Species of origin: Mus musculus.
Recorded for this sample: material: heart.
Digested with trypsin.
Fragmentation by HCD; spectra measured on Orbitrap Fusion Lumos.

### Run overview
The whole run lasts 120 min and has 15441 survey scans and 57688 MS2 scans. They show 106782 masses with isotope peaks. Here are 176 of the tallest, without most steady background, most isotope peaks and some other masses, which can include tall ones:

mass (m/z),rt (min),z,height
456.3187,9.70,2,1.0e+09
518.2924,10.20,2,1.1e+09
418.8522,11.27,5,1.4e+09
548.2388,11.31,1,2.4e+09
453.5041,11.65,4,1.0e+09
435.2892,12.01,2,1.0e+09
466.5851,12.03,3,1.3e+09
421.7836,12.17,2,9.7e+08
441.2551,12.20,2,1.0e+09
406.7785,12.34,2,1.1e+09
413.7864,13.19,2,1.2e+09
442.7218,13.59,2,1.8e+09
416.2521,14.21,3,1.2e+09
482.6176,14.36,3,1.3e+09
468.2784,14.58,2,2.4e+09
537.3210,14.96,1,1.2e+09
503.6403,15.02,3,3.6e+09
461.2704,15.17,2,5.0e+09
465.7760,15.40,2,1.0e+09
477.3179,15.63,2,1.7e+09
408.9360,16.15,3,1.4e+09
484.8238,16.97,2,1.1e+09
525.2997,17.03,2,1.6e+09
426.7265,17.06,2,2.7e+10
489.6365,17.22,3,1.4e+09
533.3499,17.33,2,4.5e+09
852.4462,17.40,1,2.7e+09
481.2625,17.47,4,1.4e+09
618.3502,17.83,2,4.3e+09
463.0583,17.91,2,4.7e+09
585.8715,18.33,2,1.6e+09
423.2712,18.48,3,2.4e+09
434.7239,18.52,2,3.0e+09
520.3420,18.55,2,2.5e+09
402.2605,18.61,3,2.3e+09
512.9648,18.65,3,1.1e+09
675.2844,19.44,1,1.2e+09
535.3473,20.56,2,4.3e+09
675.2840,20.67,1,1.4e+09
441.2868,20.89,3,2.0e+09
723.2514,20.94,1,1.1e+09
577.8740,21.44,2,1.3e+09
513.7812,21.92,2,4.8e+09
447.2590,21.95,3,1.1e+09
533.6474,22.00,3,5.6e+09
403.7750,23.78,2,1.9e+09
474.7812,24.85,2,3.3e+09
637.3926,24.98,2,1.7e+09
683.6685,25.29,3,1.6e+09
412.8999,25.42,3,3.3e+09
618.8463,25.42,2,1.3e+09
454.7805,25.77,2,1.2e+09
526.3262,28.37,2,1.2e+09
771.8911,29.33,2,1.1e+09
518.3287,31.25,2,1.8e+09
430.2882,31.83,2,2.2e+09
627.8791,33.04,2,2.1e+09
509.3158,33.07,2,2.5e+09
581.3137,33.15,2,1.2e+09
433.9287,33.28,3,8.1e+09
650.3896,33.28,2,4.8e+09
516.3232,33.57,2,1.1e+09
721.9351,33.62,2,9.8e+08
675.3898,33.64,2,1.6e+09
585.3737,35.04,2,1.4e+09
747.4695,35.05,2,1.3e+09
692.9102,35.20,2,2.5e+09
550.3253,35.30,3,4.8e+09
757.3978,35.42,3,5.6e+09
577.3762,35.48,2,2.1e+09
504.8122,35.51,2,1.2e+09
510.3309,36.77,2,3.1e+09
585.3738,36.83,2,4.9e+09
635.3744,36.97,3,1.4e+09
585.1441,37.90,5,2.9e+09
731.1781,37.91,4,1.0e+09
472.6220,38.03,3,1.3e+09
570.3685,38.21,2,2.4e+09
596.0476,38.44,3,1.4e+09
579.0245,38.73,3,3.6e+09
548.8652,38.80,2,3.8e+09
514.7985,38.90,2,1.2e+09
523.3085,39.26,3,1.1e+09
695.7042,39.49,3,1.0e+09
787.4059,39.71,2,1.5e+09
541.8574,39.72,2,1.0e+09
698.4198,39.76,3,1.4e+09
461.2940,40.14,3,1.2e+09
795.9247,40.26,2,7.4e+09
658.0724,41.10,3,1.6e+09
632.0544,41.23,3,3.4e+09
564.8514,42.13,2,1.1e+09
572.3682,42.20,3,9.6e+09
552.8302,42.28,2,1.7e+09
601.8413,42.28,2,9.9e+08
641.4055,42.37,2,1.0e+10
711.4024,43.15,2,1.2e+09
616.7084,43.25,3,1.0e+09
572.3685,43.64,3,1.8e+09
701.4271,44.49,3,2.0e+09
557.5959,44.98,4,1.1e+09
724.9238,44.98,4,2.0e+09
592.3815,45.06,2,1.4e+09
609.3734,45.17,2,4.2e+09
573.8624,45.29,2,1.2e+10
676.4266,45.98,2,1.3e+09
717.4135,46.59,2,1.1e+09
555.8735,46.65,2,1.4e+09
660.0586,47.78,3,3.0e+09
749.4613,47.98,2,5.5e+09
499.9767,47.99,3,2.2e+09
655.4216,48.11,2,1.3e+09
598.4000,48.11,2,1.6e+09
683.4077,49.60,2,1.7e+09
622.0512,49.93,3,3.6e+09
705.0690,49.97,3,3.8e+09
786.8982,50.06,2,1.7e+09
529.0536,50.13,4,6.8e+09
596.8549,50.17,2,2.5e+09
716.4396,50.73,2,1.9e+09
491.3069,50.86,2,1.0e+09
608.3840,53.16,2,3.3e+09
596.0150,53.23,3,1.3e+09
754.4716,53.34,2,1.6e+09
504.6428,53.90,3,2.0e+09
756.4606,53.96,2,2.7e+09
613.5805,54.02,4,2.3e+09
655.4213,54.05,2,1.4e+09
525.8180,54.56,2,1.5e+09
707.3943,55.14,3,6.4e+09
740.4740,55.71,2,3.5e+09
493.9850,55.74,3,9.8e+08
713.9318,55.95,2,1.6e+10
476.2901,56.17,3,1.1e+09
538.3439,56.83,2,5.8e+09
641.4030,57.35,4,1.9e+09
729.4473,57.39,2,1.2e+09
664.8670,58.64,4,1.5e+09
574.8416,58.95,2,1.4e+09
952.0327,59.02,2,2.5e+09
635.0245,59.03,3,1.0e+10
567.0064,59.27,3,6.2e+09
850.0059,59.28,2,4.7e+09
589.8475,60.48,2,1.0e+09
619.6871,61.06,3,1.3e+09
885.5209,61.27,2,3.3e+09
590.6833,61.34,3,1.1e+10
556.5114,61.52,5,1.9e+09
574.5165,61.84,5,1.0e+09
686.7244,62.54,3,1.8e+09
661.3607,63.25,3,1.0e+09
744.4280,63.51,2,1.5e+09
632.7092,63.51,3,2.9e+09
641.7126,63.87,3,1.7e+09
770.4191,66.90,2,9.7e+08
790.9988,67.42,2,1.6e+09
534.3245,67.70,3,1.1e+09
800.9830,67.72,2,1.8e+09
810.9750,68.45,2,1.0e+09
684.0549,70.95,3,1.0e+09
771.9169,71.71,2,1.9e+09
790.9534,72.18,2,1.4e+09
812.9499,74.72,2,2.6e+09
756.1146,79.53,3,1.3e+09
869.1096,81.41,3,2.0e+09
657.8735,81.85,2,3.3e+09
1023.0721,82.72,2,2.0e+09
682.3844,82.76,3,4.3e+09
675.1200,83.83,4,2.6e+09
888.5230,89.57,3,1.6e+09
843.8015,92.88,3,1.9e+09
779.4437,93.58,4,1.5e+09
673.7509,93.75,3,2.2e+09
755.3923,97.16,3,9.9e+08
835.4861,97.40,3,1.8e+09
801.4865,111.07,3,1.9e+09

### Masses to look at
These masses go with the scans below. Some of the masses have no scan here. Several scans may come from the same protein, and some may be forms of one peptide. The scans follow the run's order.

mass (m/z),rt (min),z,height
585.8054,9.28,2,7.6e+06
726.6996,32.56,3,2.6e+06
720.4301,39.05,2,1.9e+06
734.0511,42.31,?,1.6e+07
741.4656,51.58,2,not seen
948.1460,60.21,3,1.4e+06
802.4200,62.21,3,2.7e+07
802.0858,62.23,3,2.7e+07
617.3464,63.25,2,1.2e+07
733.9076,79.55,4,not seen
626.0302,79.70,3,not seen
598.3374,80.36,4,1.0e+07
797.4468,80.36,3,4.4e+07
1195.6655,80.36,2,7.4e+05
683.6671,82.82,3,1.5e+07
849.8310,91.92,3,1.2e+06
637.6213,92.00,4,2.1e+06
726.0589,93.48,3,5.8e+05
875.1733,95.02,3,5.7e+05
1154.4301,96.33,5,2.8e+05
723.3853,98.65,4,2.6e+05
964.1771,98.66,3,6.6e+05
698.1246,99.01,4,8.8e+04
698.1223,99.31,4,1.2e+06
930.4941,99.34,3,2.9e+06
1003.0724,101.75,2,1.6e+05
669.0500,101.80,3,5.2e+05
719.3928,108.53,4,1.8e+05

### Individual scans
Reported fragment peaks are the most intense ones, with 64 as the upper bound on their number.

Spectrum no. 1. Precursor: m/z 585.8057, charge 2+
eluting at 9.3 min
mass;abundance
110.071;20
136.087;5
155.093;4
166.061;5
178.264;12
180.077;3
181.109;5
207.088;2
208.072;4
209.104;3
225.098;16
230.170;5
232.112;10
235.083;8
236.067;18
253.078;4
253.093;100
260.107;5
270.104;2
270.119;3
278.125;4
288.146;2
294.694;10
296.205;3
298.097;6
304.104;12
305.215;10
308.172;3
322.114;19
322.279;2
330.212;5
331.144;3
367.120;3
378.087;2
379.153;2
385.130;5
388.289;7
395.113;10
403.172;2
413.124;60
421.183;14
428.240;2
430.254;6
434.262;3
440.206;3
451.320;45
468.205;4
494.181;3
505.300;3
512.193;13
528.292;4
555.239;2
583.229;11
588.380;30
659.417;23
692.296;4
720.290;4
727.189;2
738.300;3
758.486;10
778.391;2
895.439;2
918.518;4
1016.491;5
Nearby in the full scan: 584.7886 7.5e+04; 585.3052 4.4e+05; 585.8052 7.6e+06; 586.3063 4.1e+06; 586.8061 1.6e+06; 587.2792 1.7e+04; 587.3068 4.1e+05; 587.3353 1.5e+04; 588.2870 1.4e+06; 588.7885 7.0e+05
Interpreted peaks: 451.32 y1 +K[TMTpro]; 588.38 y2 +H; 659.42 y3 +A; 758.49 y4 +V; 918.52 y5 +C[Carbamidomethyl]; 528.29 y6(2+) +H; 253.09 b2 +DH; 413.12 b3 +C[Carbamidomethyl]; 512.19 b4 +V; 583.23 b5 +A; 720.29 b6 +H; 235.08 b2-H2O; 395.11 b3-H2O; 494.18 b4-H2O; 225.10 a2; 385.13 a3; 555.24 a5; 692.30 a6; 181.11 int(AH-CO); 209.10 int(AH); 232.11 int(C[Carbamidomethyl]V-CO); 260.11 int(C[Carbamidomethyl]V); 270.10 int(HC[Carbamidomethyl]-CO); 298.10 int(HC[Carbamidomethyl]); 308.17 int(VAH); 331.14 int(C[Carbamidomethyl]VA); 468.21 int(HC[Carbamidomethyl]VA); 110.07 imm. H; 305.22 whole tag
Hits: {"DHC[Carbamidomethyl]VAHK[TMTpro]": "99%"}

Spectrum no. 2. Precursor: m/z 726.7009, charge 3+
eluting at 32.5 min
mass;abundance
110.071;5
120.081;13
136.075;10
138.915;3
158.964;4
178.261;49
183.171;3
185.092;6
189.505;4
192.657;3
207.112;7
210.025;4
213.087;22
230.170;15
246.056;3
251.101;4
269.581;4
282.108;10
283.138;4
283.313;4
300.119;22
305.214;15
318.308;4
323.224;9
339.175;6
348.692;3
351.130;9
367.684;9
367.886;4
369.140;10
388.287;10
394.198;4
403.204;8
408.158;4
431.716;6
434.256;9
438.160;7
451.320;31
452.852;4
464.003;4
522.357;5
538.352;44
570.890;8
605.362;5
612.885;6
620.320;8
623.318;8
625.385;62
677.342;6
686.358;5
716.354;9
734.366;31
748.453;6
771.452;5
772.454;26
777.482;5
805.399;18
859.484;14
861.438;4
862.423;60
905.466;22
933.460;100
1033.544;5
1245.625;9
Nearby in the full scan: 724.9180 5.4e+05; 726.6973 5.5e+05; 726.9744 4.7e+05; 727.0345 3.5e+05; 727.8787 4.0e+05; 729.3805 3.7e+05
Interpreted peaks: 451.32 y1 +K[TMTpro]; 538.35 y2 +S; 625.39 y3 +S; 772.45 y4 +F; 859.48 y5 +S; 1033.54 y7 +SS; 1245.63 y9 +PD; 623.32 y9(2+); 434.26 b1 +[TMTpro]-E; 620.32 b3 +GE; 677.34 b4 +G; 734.37 b5 +G; 805.40 b6 +A; 862.42 b7 +G; 933.46 b8 +A; 716.35 b5-H2O; 905.47 a8; 185.09 int(PD-CO); 213.09 int(PD); 282.11 int(PDS-H2O); 300.12 int(PDS); 120.08 imm. F; 305.21 whole tag
Hits: {"[TMTpro]-EGEGGAGAPDSSSFSSK[TMTpro]": "99%"}

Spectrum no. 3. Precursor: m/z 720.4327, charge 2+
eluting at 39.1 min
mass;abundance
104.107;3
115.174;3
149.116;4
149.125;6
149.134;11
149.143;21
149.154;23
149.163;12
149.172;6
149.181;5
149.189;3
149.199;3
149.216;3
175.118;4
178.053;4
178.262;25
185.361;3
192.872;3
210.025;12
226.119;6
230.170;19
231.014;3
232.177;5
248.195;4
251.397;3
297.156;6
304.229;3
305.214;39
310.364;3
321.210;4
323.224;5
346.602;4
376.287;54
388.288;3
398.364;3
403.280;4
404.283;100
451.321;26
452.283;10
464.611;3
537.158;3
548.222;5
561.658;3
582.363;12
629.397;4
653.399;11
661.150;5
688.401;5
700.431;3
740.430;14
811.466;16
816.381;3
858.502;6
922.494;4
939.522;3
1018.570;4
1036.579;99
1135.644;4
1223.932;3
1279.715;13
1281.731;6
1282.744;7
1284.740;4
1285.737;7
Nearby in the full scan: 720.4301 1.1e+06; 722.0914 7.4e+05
Interpreted peaks: 451.32 y1 +K[TMTpro]; 582.36 y2 +M; 653.40 y3 +A; 740.43 y4 +S; 811.47 y5 +A; 939.52 y6 +Q; 1036.58 y7 +P; 404.28 b1 +[TMTpro]-V; 629.40 b3 +PQ; 700.43 b4 +A; 858.50 b6 +SA; 922.49 y6-NH3; 1018.57 y7-H2O; 376.29 a1; 226.12 int(PQ); 297.16 int(PQA); 305.21 whole tag
Hits: {"[TMTpro]-VPQASAMK[TMTpro]": "99%"}

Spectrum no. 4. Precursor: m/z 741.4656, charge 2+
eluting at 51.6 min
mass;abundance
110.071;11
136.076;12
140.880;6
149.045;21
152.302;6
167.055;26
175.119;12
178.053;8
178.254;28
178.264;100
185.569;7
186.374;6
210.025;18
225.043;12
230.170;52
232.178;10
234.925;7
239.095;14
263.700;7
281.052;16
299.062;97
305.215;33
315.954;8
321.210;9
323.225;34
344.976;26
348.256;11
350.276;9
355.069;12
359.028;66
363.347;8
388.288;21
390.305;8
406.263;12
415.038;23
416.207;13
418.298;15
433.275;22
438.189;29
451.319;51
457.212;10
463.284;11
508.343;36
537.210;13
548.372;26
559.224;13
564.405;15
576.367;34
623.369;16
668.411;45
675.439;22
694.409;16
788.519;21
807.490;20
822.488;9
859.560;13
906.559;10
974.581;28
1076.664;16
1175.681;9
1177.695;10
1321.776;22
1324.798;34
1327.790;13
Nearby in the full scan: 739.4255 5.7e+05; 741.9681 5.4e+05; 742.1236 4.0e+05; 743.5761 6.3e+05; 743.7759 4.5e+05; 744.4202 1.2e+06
Interpreted peaks: 451.32 y1 +K[TMTpro]; 508.34 y2 +G; 623.37 y3 +N[Deamidated]; 694.41 y4 +A; 807.49 y5 +L; 906.56 y6 +V; 1076.66 y8 +GI; 406.26 b1 +[TMTpro]-T; 463.28 b2 +G; 576.37 b3 +I; 675.44 b4 +V; 788.52 b5 +L; 859.56 b6 +A; 974.58 b7 +N[Deamidated]; 548.37 a3; 305.22 whole tag
Hits: {"[TMTpro]-TGIVLAN[Deamidated]GK[TMTpro]": "99%"}

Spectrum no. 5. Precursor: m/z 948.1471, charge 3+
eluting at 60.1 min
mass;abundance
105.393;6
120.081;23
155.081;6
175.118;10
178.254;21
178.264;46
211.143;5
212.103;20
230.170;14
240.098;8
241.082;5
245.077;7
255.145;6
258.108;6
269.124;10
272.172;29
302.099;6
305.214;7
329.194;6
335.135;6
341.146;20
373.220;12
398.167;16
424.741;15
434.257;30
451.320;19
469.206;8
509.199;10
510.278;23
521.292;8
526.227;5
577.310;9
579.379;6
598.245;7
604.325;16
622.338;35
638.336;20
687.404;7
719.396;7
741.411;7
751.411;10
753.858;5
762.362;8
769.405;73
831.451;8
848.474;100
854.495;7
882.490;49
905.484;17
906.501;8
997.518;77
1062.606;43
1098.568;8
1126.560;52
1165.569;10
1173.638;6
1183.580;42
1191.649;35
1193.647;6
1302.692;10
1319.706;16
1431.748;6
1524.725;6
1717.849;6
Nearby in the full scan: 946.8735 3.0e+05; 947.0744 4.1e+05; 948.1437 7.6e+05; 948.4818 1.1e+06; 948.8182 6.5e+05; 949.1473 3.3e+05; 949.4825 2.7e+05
Interpreted peaks: 175.12 y1 +R; 272.17 y2 +P; 373.22 y3 +T; 510.28 y4 +H; 638.34 y5 +Q; 848.47 y7 +PL; 424.74 y7(2+); 1062.61 y9 +IT; 1191.65 y10 +E; 1319.71 y11 +Q; 434.26 b1 +[TMTpro]-E; 521.29 b2 +S; 622.34 b3 +T; 769.41 b4 +F; 882.49 b5 +L; 997.52 b6 +D; 1126.56 b7 +E; 1183.58 b8 +G; 255.15 y2-NH3; 831.45 y7-NH3; 1173.64 y10-H2O; 1302.69 y11-NH3; 604.33 b3-H2O; 1165.57 b8-H2O; 741.41 a4; 854.50 a5; 1098.57 a7; 155.08 int(GP); 211.14 int(PL); 212.10 int(PN); 240.10 int(EQ-H2O); 245.08 int(DE); 258.11 int(EQ); 269.12 int(GPN); 302.10 int(DEG); 341.15 int(PNE); 398.17 int(EGPN); 469.21 int(PNEQ); 577.31 int(PLQHT); 598.25 int(PNEQE); 120.08 imm. F; 305.21 whole tag
Hits: {"[TMTpro]-ESTFLDEGPNEQEITPLQHTPR": "99%"}

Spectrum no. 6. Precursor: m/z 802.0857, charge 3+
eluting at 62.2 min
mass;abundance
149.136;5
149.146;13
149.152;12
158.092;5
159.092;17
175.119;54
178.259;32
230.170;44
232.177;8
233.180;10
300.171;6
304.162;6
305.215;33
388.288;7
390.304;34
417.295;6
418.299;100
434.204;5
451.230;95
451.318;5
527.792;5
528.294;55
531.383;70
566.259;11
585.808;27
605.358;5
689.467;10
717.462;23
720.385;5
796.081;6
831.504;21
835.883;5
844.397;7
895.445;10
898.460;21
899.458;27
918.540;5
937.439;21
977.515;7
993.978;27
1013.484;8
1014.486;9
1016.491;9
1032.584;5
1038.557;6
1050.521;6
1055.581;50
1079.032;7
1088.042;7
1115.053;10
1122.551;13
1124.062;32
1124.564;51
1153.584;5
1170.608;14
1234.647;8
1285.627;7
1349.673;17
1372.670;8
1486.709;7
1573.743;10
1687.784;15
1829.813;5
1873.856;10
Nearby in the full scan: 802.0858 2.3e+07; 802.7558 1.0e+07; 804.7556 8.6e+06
Interpreted peaks: 175.12 y1 +R; 304.16 y2 +E; 451.23 y3 +F; 566.26 y4 +D; 1055.58 y6 +GK[TMTpro]; 528.29 y6(2+); 1170.61 y7 +D; 585.81 y7(2+); 1285.63 y8 +D; 1372.67 y9 +S; 1486.71 y10 +N; 1573.74 y11 +S; 1687.78 y12 +N; 844.40 y12(2+); 1873.86 y13 +W; 937.44 y13(2+); 993.98 y14(2+) +L; 418.30 b1 +[TMTpro]-L; 531.38 b2 +L; 717.46 b3 +W; 831.50 b4 +N; 918.54 b5 +S; 1032.58 b6 +N; 1234.65 b8 +SD; 1349.67 b9 +D; 977.52 b12(2+) +GK[TMTpro]D; 158.09 y1-NH3; 434.20 y3-NH3; 1038.56 y6-NH3; 1153.58 y7-NH3; 835.88 y12-NH3(2+); 390.30 a1; 689.47 a3; 796.08 parent-H2O(3+); 300.17 int(LW); 605.36 int(DGK[TMTpro]); 720.39 int(DDGK[TMTpro]); 159.09 imm. W; 305.22 whole tag
Hits: {"[TMTpro]-LLWNSNSDDGK[TMTpro]DFER": "99%"}

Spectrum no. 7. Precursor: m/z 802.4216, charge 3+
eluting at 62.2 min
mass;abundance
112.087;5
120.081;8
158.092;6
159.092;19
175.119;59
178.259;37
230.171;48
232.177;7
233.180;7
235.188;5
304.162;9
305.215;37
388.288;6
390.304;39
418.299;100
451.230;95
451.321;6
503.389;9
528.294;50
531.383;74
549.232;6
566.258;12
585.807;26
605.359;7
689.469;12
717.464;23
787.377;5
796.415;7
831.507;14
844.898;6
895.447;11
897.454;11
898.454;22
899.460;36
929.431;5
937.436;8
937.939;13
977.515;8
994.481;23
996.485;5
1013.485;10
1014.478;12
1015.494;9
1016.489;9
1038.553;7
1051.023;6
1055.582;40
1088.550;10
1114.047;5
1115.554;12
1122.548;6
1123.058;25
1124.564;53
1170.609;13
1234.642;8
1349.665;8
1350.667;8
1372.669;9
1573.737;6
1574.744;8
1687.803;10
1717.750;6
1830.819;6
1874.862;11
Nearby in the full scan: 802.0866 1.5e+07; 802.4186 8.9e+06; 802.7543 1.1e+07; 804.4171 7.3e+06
Interpreted peaks: 175.12 y1 +R; 304.16 y2 +E; 451.23 y3 +F; 566.26 y4 +D; 1055.58 y6 +GK[TMTpro]; 528.29 y6(2+); 1170.61 y7 +D; 585.81 y7(2+); 1372.67 y9 +SD; 1573.74 y11 +SN; 787.38 y11(2+); 937.44 y13(2+) +WN; 418.30 b1 +[TMTpro]-L; 531.38 b2 +L; 717.46 b3 +W; 831.51 b4 +N; 1234.64 b8; 1349.67 b9 +D; 977.52 b12(2+) +GK[TMTpro]D; 158.09 y1-NH3; 549.23 y4-NH3; 1038.55 y6-NH3; 390.30 a1; 503.39 a2; 689.47 a3; 796.42 parent-NH3(3+); 605.36 int(DGK[TMTpro]); 112.09 imm. R-NH3; 120.08 imm. F; 159.09 imm. W; 305.22 whole tag; 937.94 y13(2+) iso1; 1350.67 b9 iso1; 1574.74 y11 iso1
Hits: {"[TMTpro]-LLWNSNSDDGK[TMTpro]DFER isolated at M+1": "99%"}

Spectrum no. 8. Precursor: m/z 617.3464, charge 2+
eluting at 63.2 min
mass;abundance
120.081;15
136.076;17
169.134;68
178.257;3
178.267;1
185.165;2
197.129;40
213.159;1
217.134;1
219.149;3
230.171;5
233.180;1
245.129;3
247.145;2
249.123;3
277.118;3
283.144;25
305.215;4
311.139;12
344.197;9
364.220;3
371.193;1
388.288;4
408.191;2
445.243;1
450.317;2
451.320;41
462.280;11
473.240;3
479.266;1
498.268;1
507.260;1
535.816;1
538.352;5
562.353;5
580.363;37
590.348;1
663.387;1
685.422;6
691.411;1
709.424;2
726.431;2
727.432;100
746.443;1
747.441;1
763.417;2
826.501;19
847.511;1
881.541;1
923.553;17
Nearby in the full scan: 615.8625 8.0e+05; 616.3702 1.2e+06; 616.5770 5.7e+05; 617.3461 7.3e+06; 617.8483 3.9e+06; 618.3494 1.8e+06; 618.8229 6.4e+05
Interpreted peaks: 451.32 y1 +K[TMTpro]; 580.36 y2 +E; 727.43 y3 +F; 826.50 y4 +V; 923.55 y5 +P; 462.28 y5(2+); 535.82 y6(2+) +F; 311.14 b2 +YF; 408.19 b3 +P; 507.26 b4 +V; 562.35 y2-H2O; 709.42 y3-H2O; 283.14 a2; 479.27 a4; 169.13 int(PV-CO); 197.13 int(PV); 217.13 int(FP-CO); 219.15 int(VF-CO); 245.13 int(FP); 247.15 int(VF); 249.12 int(FE-CO); 277.12 int(FE); 344.20 int(FPV); 473.24 int(PVFE); 120.08 imm. F; 136.08 imm. Y; 305.22 whole tag
Hits: {"YFPVFEK[TMTpro]": "99%"}

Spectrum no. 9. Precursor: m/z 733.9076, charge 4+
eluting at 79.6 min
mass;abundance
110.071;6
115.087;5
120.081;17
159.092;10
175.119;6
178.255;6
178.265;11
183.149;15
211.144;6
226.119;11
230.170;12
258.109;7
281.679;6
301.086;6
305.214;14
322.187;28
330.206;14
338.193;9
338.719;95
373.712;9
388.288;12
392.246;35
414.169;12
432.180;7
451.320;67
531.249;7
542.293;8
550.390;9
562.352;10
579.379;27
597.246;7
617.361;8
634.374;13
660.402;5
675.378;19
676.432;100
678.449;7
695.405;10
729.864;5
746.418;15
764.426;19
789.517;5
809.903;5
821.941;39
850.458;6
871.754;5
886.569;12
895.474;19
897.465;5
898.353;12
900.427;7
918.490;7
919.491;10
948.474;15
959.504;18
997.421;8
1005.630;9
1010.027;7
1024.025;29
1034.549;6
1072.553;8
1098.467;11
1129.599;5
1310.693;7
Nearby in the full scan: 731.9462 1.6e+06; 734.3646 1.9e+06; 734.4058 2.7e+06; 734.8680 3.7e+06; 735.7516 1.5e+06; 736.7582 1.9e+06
Interpreted peaks: 451.32 y1 +K[TMTpro]; 579.38 y2 +Q; 676.43 y3 +P; 338.72 y3(2+); 789.52 y4 +L; 886.57 y5 +P; 392.25 b1 +[TMTpro]-S; 675.38 b3 +PW; 746.42 b4 +A; 948.47 b6 +SD; 764.43 b8(2+) +FK[TMTpro]; 821.94 b9(2+) +D; 895.47 b10(2+) +F; 959.50 b11(2+) +Q; 1024.03 b12(2+) +E; 1072.55 b13(2+) +P; 562.35 y2-NH3; 281.68 y2-NH3(2+); 330.21 y3-NH3(2+); 183.15 int(PL-CO); 211.14 int(PL); 226.12 int(PQ); 258.11 int(QE); 695.41 int(DFK[TMTpro]); 120.08 imm. F; 159.09 imm. W; 305.21 whole tag
Hits: {"[TMTpro]-SPWASDFK[TMTpro]DFQEPLPQK[TMTpro]": "99%"}

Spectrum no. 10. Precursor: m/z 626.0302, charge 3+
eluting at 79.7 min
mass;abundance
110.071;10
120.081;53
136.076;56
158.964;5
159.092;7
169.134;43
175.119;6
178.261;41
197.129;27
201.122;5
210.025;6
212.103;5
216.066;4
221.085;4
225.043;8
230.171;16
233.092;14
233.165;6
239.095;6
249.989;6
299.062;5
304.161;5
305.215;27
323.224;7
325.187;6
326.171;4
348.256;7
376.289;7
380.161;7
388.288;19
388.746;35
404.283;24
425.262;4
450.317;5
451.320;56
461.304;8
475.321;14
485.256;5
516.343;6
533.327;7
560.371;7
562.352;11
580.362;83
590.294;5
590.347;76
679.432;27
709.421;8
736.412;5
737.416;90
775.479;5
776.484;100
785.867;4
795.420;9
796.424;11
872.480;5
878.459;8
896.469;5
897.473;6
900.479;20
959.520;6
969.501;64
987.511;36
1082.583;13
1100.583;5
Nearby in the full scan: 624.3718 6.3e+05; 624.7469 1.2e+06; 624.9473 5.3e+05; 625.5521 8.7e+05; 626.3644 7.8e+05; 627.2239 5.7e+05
Interpreted peaks: 451.32 y1 +K[TMTpro]; 580.36 y2 +E; 679.43 y3 +V; 776.48 y4 +P; 388.75 y4(2+); 404.28 b1 +[TMTpro]-V; 475.32 b2 +A; 590.35 b3 +D; 737.42 b4 +F; 900.48 b5 +Y; 987.51 b6 +S; 969.50 b6-H2O; 1082.58 b7-H2O; 376.29 a1; 562.35 a3; 709.42 a4; 872.48 a5; 959.52 a6; 169.13 int(PV-CO); 197.13 int(PV); 201.12 int(SL); 326.17 int(PVE); 120.08 imm. F; 136.08 imm. Y; 305.22 whole tag
Hits: {"[TMTpro]-VADFYSLPVEK[TMTpro]": "99%"}

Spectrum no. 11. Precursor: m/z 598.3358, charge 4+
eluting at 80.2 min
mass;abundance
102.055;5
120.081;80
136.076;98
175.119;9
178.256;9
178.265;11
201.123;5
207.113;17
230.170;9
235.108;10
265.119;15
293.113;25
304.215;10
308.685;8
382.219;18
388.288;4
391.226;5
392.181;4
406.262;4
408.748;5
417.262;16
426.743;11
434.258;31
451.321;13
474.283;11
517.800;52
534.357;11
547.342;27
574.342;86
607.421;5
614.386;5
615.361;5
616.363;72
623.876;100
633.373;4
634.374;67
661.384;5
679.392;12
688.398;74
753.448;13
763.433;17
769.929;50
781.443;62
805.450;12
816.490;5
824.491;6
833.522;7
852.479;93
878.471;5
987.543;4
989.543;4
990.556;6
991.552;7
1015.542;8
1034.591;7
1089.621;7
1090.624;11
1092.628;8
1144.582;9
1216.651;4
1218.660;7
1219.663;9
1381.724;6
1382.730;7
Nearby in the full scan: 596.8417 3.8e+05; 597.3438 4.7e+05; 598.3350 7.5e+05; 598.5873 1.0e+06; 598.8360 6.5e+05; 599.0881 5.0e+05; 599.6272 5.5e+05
Interpreted peaks: 175.12 y1 +R; 607.42 y2 +K[TMTpro]; 304.22 y2(2+); 833.52 y4 +PE; 417.26 y4(2+); 474.28 y5(2+) +N; 1034.59 y6 +S; 517.80 y6(2+); 574.34 y7(2+) +L; 623.88 y8(2+) +V; 688.40 y9(2+) +E; 769.93 y10(2+) +Y; 805.45 y11(2+) +A; 434.26 b1 +[TMTpro]-E; 547.34 b2 +I; 634.37 b3 +S; 781.44 b4 +F; 852.48 b5 +A; 1015.54 b6 +Y; 1144.58 b7 +E; 816.49 y4-NH3; 408.75 y4-NH3(2+); 615.36 y8-NH3(2+); 679.39 y9-H2O(2+); 616.36 b3-H2O; 763.43 b4-H2O; 406.26 a1; 753.45 a4; 987.54 a6; 201.12 int(IS); 207.11 int(SF-CO); 235.11 int(SF); 265.12 int(YE-CO); 293.11 int(YE); 392.18 int(YEV); 102.06 imm. E; 120.08 imm. F; 136.08 imm. Y
Hits: {"[TMTpro]-EISFAYEVLSNPEK[TMTpro]R": "99%"}

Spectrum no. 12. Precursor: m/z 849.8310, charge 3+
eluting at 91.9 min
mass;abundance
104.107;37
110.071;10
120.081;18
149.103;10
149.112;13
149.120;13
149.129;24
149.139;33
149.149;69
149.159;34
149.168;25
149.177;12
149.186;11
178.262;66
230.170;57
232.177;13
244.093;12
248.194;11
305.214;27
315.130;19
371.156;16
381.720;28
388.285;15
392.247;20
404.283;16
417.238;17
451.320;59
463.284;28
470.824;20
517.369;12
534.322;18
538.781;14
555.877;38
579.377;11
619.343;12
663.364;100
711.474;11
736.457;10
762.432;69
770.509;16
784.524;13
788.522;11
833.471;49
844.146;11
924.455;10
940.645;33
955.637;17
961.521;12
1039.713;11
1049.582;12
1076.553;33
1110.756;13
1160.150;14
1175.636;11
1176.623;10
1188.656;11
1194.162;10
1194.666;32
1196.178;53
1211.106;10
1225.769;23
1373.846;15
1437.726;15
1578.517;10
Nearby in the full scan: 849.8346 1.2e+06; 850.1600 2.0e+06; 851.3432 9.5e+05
Interpreted peaks: 451.32 y1 +K[TMTpro]; 940.65 y3 +GK[TMTpro]; 470.82 y3(2+); 1039.71 y4 +V; 1110.76 y5 +A; 555.88 y5(2+); 1225.77 y6 +D; 736.46 y8(2+) +VF; 392.25 b1 +[TMTpro]-S; 463.28 b2 +A; 534.32 b3 +A; 663.36 b4 +E; 762.43 b5 +V; 833.47 b6 +A; 961.52 b7 +Q; 1076.55 b8 +D; 1175.64 b9 +V; 1437.73 b11 +FD; 844.15 parent-NH3(3+); 315.13 int(AQD); 120.08 imm. F; 305.21 whole tag
Hits: {"[TMTpro]-SAAEVAQDVFDAVGK[TMTpro]K[TMTpro]": "90%"}

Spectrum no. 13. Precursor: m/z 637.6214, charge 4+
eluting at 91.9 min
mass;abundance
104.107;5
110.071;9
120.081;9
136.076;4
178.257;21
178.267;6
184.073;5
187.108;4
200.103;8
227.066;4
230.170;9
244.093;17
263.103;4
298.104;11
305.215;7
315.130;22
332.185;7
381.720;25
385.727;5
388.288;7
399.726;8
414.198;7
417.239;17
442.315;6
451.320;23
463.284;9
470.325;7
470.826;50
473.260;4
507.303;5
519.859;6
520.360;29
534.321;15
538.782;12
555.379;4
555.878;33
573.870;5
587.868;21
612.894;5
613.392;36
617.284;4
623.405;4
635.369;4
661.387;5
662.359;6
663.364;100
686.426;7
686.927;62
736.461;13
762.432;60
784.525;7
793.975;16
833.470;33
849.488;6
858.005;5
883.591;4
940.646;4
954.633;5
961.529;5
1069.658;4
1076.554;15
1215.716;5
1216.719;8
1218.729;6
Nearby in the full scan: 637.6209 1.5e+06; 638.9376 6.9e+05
The same neutral mass as scan 12, in a different charge state and at about the same time. Shared peaks include scan 12's b6, b7, b8, y1, y3, y3(2+), y5(2+) and y8(2+).
Interpreted peaks: 451.32 y1 +K[TMTpro]; 442.32 y2(2+) +K[TMTpro]; 940.65 y3 +G; 470.83 y3(2+); 520.36 y4(2+) +V; 555.88 y5(2+) +A; 613.39 y6(2+) +D; 686.93 y7(2+) +F; 736.46 y8(2+) +V; 793.98 y9(2+) +D; 858.01 y10(2+) +Q; 463.28 b2 +[TMTpro]-SA; 534.32 b3 +A; 663.36 b4 +E; 762.43 b5 +V; 833.47 b6 +A; 961.53 b7 +Q; 1076.55 b8 +D; 849.49 y10-NH3(2+); 635.37 a4; 200.10 int(AQ); 244.09 int(QD); 263.10 int(FD); 315.13 int(AQD); 414.20 int(VAQD); 120.08 imm. F; 305.22 whole tag
Hits: {"[TMTpro]-SAAEVAQDVFDAVGK[TMTpro]K[TMTpro]": "99%"}

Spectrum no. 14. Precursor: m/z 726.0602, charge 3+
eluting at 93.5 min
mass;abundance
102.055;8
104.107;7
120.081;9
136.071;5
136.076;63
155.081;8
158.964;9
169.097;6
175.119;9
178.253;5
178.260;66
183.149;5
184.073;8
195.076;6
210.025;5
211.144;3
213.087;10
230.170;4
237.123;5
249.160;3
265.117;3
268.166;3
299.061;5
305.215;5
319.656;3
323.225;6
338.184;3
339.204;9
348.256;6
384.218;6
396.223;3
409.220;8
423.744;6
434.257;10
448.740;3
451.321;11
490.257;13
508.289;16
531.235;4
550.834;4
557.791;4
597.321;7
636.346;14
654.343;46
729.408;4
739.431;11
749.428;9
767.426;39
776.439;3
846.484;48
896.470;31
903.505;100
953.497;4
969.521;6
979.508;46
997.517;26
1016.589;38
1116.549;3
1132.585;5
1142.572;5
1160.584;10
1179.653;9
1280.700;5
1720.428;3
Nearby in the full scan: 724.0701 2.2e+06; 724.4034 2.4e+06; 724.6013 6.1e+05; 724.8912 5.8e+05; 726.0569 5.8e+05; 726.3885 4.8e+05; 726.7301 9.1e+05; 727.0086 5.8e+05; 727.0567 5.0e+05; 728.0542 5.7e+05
Interpreted peaks: 175.12 y1 +R; 338.18 y2 +Y; 409.22 y3 +A; 508.29 y4 +V; 636.35 y5 +Q; 749.43 y6 +L; 846.48 y7 +P; 423.74 y7(2+); 903.51 y8 +G; 1016.59 y9 +L; 1179.65 y10 +Y; 1280.70 y11 +T; 434.26 b1 +[TMTpro]-E; 597.32 b2 +Y; 654.34 b3 +G; 767.43 b4 +L; 896.47 b5 +E; 997.52 b6 +T; 1160.58 b7 +Y; 979.51 b6-H2O; 1142.57 b7-H2O; 739.43 a4; 969.52 a6; 1132.59 a7; 155.08 int(GP); 183.15 int(PL-CO); 211.14 int(PL); 237.12 int(TY-CO); 265.12 int(TY); 268.17 int(LGP); 339.20 int(PLQ); 396.22 int(GPLQ); 102.06 imm. E; 136.08 imm. Y; 305.22 whole tag
Hits: {"[TMTpro]-EYGLETYLGPLQVAYR": "99%"}

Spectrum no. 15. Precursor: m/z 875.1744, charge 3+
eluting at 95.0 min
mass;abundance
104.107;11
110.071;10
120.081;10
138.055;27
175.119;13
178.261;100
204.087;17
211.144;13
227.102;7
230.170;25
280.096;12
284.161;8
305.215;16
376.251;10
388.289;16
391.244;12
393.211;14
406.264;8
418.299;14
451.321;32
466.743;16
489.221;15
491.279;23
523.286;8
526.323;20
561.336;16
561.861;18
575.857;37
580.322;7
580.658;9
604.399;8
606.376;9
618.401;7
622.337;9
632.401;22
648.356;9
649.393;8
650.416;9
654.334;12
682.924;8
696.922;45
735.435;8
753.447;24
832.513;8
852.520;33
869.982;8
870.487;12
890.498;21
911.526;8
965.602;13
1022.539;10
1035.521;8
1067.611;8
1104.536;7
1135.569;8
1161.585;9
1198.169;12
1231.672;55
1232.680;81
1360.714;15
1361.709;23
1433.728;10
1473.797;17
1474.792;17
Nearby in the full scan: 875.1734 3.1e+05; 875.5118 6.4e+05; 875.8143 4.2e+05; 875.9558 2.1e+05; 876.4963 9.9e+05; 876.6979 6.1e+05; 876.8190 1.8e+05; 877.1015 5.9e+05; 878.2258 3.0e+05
Interpreted peaks: 175.12 y1 +R; 561.34 y5; 890.50 y8 +SLE; 1231.67 y11 +PLM; 1360.71 y12 +E; 1473.80 y13 +L; 376.25 b1 +[TMTpro]-A; 491.28 b2 +D; 526.32 b4(2+) +K[TMTpro]Q; 575.86 b5(2+) +V; 632.40 b6(2+) +L; 696.92 b7(2+) +E; 305.22 whole tag; 1232.68 y11 iso1; 1361.71 y12 iso1; 1474.79 y13 iso1
Hits: {"[TMTpro]-ADK[TMTpro]QVLEPLMSLEVTVSR": "99%"}

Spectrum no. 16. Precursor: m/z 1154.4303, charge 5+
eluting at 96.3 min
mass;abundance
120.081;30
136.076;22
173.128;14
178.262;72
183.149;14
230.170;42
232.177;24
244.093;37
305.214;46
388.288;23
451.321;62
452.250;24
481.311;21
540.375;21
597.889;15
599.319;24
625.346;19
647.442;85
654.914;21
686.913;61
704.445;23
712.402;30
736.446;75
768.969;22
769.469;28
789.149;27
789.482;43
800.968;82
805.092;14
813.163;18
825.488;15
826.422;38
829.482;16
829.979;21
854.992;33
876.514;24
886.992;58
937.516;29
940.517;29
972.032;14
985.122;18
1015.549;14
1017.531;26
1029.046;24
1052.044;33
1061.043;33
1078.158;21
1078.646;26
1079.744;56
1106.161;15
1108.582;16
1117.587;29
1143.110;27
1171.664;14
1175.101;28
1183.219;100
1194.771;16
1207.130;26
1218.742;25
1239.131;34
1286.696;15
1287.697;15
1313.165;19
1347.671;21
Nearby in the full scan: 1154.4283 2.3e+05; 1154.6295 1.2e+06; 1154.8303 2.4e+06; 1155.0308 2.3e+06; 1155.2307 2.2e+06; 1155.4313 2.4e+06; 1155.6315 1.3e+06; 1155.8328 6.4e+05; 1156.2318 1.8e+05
Interpreted peaks: nothing assigned
Hits: unidentified
Several fragments fit a peptide of similar m/z: [TMTpro]-M[Oxidation]FILDK[TMTpro]VEGDTC[Carbamidomethyl]SLNEFSITGSTYAPIGEVQK[TMTpro]DDK[TMTpro]PVK[TMTpro]/5 at m/z 1154.63, with 451.32 y1; 599.32 b2; 647.44 y3; 712.40 b3; 825.49 b4; 940.52 b5; 1079.74 y4; 1194.77 y5

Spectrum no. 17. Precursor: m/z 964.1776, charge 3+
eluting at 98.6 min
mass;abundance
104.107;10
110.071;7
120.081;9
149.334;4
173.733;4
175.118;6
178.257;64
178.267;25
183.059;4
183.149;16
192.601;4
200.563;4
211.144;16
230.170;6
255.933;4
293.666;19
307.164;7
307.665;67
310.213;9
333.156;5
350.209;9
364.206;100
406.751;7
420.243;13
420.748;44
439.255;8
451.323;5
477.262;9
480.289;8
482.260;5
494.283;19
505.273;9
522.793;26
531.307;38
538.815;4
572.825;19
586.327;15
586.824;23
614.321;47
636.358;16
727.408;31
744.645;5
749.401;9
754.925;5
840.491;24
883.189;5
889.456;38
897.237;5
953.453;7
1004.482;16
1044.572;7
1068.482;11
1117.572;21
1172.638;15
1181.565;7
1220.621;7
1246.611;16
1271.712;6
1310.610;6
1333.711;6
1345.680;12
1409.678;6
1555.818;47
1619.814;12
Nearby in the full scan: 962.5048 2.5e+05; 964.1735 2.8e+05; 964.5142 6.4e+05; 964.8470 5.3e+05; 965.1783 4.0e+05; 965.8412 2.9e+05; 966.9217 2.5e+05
Interpreted peaks: 175.12 y1 +R; 505.27 y4 +TQT; 749.40 y6 +ML; 953.45 y8 +GM[Oxidation]; 1068.48 y9 +D; 1181.57 y10 +I; 1310.61 y11 +E; 1409.68 y12 +V; 1619.81 y14 +PL; 420.24 b1 +[TMTpro]-D; 477.26 b2 +G; 614.32 b3 +H; 307.67 b3(2+); 727.41 b4 +L; 364.21 b4(2+); 840.49 b5 +L; 420.75 b5(2+); 494.28 b6(2+) +F; 1044.57 b7 +G; 522.79 b7(2+); 1172.64 b8 +Q; 586.82 b8(2+); 1271.71 b9 +V; 636.36 b9(2+); 889.46 y8-CH4SO; 1004.48 y9-CH4SO; 1117.57 y10-CH4SO; 1246.61 y11-CH4SO; 1345.68 y12-CH4SO; 1555.82 y14-CH4SO; 586.33 a3; 183.15 int(PL-CO); 211.14 int(PL); 310.21 int(VPL); 333.16 int(FGQ); 439.26 int(PLVE); 110.07 imm. H; 120.08 imm. F
Hits: {"[TMTpro]-DGHLLFGQVPLVEIDGM[Oxidation]MLTQTR": "95%", "[TMTpro]-DGHLLFGQVPLVEIDGMM[Oxidation]LTQTR": "5%"}

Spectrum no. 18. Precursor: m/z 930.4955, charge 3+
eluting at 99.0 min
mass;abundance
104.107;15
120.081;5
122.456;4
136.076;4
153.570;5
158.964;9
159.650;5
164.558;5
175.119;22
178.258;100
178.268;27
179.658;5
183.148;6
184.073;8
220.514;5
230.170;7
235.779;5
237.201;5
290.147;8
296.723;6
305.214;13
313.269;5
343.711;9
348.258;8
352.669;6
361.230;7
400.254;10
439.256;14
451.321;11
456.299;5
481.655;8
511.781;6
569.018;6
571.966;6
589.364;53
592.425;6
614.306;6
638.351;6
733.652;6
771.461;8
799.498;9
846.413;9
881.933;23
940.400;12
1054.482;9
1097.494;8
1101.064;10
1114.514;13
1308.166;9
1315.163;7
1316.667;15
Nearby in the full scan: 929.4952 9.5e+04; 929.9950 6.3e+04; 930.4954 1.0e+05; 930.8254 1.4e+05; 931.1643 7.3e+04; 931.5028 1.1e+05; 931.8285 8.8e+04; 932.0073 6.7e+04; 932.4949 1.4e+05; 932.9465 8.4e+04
Interpreted peaks: 175.12 y1 +R; 290.15 y2 +D; 352.67 y5(2+) +ERE; 1114.51 y9; 614.31 y10(2+) +L; 846.41 y14(2+); 881.93 y15(2+) +A; 1101.06 y19(2+); 589.36 b3 +[TMTpro]-GVQ; 799.50 b5 +PL; 1308.17 b21(2+); 1097.49 y9-NH3; 439.26 int(PLLD); 136.08 imm. Y; 305.21 whole tag
Hits: {"[TMTpro]-GVQPLLDAVTTYLPSPEEREDR": "90%"}

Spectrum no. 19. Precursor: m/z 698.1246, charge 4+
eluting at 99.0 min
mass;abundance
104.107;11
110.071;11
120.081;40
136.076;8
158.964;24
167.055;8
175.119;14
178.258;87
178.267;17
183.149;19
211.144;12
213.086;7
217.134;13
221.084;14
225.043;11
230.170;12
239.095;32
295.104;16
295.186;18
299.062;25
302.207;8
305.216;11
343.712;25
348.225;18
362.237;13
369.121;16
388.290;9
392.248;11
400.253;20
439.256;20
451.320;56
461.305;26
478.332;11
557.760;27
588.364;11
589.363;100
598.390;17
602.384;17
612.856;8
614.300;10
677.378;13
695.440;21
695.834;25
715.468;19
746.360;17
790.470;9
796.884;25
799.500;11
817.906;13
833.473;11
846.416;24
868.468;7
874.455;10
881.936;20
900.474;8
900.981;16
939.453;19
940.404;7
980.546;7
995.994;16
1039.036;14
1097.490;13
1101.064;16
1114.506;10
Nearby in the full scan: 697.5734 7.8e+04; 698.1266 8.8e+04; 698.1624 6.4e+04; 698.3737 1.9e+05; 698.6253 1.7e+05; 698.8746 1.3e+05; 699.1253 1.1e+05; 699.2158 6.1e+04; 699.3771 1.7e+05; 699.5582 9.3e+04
Same neutral mass as scan 18, at another charge and at about the same time. Recurring here: that scan's b3, b5, y1, y9, y10(2+), y14(2+), y15(2+) and y19(2+).
Interpreted peaks: 175.12 y1 +R; 1114.51 y9; 557.76 y9(2+); 614.30 y10(2+) +L; 695.83 y11(2+) +Y; 746.36 y12(2+) +T; 796.88 y13(2+) +T; 846.42 y14(2+) +V; 881.94 y15(2+) +A; 939.45 y16(2+) +D; 995.99 y17(2+) +L; 1101.06 y19(2+) +PL; 362.24 b1 +[TMTpro]-G; 461.31 b2 +V; 589.36 b3 +Q; 799.50 b5 +PL; 1097.49 y9-NH3; 439.26 int(PLLD); 136.08 imm. Y; 305.22 whole tag
Hits: {"[TMTpro]-GVQPLLDAVTTYLPSPEEREDR": "99%"}

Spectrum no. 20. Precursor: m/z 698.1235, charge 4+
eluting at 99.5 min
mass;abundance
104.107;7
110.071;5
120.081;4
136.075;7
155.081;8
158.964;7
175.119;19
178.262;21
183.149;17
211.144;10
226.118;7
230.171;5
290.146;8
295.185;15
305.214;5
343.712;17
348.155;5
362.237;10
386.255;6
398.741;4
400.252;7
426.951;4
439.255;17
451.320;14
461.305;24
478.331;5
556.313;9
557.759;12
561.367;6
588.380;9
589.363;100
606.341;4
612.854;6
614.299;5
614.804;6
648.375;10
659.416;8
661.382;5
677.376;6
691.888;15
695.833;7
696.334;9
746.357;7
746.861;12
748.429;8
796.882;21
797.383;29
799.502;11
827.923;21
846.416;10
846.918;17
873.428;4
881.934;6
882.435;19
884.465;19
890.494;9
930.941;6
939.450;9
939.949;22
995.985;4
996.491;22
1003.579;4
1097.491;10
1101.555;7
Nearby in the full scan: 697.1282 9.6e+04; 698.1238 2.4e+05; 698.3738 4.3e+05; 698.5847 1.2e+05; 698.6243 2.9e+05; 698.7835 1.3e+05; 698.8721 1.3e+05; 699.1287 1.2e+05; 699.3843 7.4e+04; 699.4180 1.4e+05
The same neutral mass as scan 18, at another charge. Shared peaks include scan 18's b3, b5, y1, y2, y10(2+), y14(2+) and y15(2+).
Interpreted peaks: 175.12 y1 +R; 290.15 y2 +D; 557.76 y9(2+); 614.30 y10(2+) +L; 695.83 y11(2+) +Y; 746.36 y12(2+) +T; 796.88 y13(2+) +T; 846.42 y14(2+) +V; 881.93 y15(2+) +A; 939.45 y16(2+) +D; 995.99 y17(2+) +L; 362.24 b1 +[TMTpro]-G; 461.31 b2 +V; 589.36 b3 +Q; 799.50 b5 +PL; 1097.49 y9-NH3; 873.43 y15-NH3(2+); 930.94 y16-NH3(2+); 561.37 a3; 439.26 int(PLLD); 696.33 int(PSPEER); 136.08 imm. Y; 305.21 whole tag; 614.80 y10(2+) iso1; 797.38 y13(2+) iso1; 846.92 y14(2+) iso1
Hits: {"[TMTpro]-GVQPLLDAVTTYLPSPEEREDR": "99%"}

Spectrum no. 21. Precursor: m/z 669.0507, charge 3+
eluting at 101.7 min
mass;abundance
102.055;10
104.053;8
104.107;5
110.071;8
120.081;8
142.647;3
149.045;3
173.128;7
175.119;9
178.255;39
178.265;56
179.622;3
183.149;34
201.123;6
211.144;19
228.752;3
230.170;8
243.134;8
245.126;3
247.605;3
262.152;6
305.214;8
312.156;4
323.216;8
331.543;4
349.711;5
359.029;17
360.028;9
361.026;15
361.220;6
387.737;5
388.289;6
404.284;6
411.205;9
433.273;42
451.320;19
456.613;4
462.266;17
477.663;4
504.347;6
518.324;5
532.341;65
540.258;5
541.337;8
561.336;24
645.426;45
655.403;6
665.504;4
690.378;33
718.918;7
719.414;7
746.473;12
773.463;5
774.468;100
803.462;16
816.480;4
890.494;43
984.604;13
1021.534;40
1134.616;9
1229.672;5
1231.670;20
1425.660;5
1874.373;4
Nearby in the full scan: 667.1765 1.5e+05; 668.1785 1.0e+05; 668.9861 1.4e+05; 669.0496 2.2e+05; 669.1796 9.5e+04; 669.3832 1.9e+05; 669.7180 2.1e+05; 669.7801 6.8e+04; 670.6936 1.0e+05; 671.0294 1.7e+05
Against scan 15, the neutral mass is about 618.37 Da lighter. Shared peaks include that scan's y1, y5, y8 and y11.
Interpreted peaks: 175.12 y1 +R; 262.15 y2 +S; 361.22 y3 +V; 462.27 y4 +T; 561.34 y5 +V; 690.38 y6 +E; 803.46 y7 +L; 890.49 y8 +S; 1021.53 y9 +M; 1134.62 y10 +L; 1231.67 y11 +P; 433.27 b1 +[TMTpro]-Q; 532.34 b2 +V; 645.43 b3 +L; 774.47 b4 +E; 984.60 b6 +PL; 245.13 y2-NH3; 504.35 a2; 746.47 a4; 173.13 int(SL-CO); 183.15 int(PL-CO); 201.12 int(SL); 211.14 int(PL); 243.13 int(LE); 102.06 imm. E; 104.05 imm. M; 305.21 whole tag
Hits: {"[TMTpro]-QVLEPLMSLEVTVSR": "99%"}

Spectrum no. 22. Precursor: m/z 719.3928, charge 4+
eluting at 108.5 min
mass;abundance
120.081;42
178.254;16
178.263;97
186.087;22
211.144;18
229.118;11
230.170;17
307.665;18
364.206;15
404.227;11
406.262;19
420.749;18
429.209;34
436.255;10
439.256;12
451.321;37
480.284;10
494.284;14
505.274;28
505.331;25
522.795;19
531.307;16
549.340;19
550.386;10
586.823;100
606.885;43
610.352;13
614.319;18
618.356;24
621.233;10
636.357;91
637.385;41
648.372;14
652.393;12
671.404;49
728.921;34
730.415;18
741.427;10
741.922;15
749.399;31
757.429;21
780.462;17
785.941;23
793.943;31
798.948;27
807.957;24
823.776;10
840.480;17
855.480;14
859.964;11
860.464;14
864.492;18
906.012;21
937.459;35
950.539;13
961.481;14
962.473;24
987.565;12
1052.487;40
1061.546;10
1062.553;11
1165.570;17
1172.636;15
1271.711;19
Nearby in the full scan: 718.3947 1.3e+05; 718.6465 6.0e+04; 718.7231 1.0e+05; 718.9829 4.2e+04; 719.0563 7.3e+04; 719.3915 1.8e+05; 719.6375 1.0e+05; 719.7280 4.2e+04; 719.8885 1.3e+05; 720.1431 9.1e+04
Compared with scan 17, this peptide measures about 15.97 Da lighter. The peaks in common include that scan's b6(2+), b7(2+), b8, b8(2+), b9, b9(2+), y4 and y6.
Interpreted peaks: 404.23 y3 +QTR; 505.27 y4 +T; 618.36 y5 +L; 749.40 y6 +M; 937.46 y8 +GM; 1052.49 y9 +D; 1165.57 y10 +I; 614.32 b3 +[TMTpro]-DGH; 307.67 b3(2+); 364.21 b4(2+) +L; 420.75 b5(2+) +L; 987.57 b6 +F; 494.28 b6(2+); 522.80 b7(2+) +G; 1172.64 b8 +Q; 586.82 b8(2+); 1271.71 b9 +V; 636.36 b9(2+); 741.43 b11(2+) +PL; 855.48 b13(2+) +VE; 439.26 int(PLVE); 120.08 imm. F; 741.92 b11(2+) iso1
Hits: {"[TMTpro]-DGHLLFGQVPLVEIDGMMLTQTR": "90%"}

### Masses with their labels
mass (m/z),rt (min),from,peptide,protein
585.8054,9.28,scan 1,DHC[Carbamidomethyl]VAHK[TMTpro],Uqcrh
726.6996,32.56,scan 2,[TMTpro]-EGEGGAGAPDSSSFSSK[TMTpro],Map1a
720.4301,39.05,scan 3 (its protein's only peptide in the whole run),[TMTpro]-VPQASAMK[TMTpro],Ahcyl2 (rests on one peptide)
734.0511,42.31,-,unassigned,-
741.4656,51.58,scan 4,[TMTpro]-TGIVLAN[Deamidated]GK[TMTpro],Map1a
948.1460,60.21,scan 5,[TMTpro]-ESTFLDEGPNEQEITPLQHTPR,Map1a
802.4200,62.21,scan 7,[TMTpro]-LLWNSNSDDGK[TMTpro]DFER isolated at M+1,Gfm2
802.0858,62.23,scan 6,[TMTpro]-LLWNSNSDDGK[TMTpro]DFER,Gfm2
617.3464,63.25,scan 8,YFPVFEK[TMTpro],Gsta4
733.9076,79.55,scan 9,[TMTpro]-SPWASDFK[TMTpro]DFQEPLPQK[TMTpro],Map1a
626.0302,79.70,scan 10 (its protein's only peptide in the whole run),[TMTpro]-VADFYSLPVEK[TMTpro],Usp40 (rests on one peptide)
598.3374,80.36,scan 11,[TMTpro]-EISFAYEVLSNPEK[TMTpro]R,Dnaja2
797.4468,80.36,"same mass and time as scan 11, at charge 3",[TMTpro]-EISFAYEVLSNPEK[TMTpro]R,Dnaja2
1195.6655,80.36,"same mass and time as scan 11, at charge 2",[TMTpro]-EISFAYEVLSNPEK[TMTpro]R,Dnaja2
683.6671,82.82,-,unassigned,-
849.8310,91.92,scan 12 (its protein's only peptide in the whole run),[TMTpro]-SAAEVAQDVFDAVGK[TMTpro]K[TMTpro],Dhrs7b (rests on one peptide)
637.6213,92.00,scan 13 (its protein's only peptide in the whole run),[TMTpro]-SAAEVAQDVFDAVGK[TMTpro]K[TMTpro],Dhrs7b (rests on one peptide)
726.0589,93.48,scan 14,[TMTpro]-EYGLETYLGPLQVAYR,Gfm2
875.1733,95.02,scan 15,[TMTpro]-ADK[TMTpro]QVLEPLMSLEVTVSR,Gfm2
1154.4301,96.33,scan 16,unassigned,-
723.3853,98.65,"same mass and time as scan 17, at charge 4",[TMTpro]-DGHLLFGQVPLVEIDGM[Oxidation]MLTQTR (site uncertain),Gsta4
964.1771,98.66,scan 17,[TMTpro]-DGHLLFGQVPLVEIDGM[Oxidation]MLTQTR (site uncertain),Gsta4
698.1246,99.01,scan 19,[TMTpro]-GVQPLLDAVTTYLPSPEEREDR,Gfm2
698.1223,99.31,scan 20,[TMTpro]-GVQPLLDAVTTYLPSPEEREDR,Gfm2
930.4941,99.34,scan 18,[TMTpro]-GVQPLLDAVTTYLPSPEEREDR,Gfm2
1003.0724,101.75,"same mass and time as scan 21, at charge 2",[TMTpro]-QVLEPLMSLEVTVSR,Gfm2
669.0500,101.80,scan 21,[TMTpro]-QVLEPLMSLEVTVSR,Gfm2
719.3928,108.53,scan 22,[TMTpro]-DGHLLFGQVPLVEIDGMMLTQTR,Gsta4

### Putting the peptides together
- Scans 2, 4, 5 and 9: 4 peptides of Microtubule-associated protein 1A (Map1a, Q9QYR6). These scans cover residues 227-235, 1698-1736 and 1888-1904 of its 2776 residues.
- Scans 6, 7, 14, 15, 18, 19, 20 and 21: 5 peptides of Ribosome-releasing factor 2, mitochondrial (Gfm2, Q8R2Q4). These scans cover residues 244-258, 337-358, 549-564 and 678-695 of its 779 residues.
- Scans 8, 17 and 22: 2 peptides of Glutathione S-transferase A4 (Gsta4, P24472). These scans cover residues 47-69 and 132-138 of its 222 residues.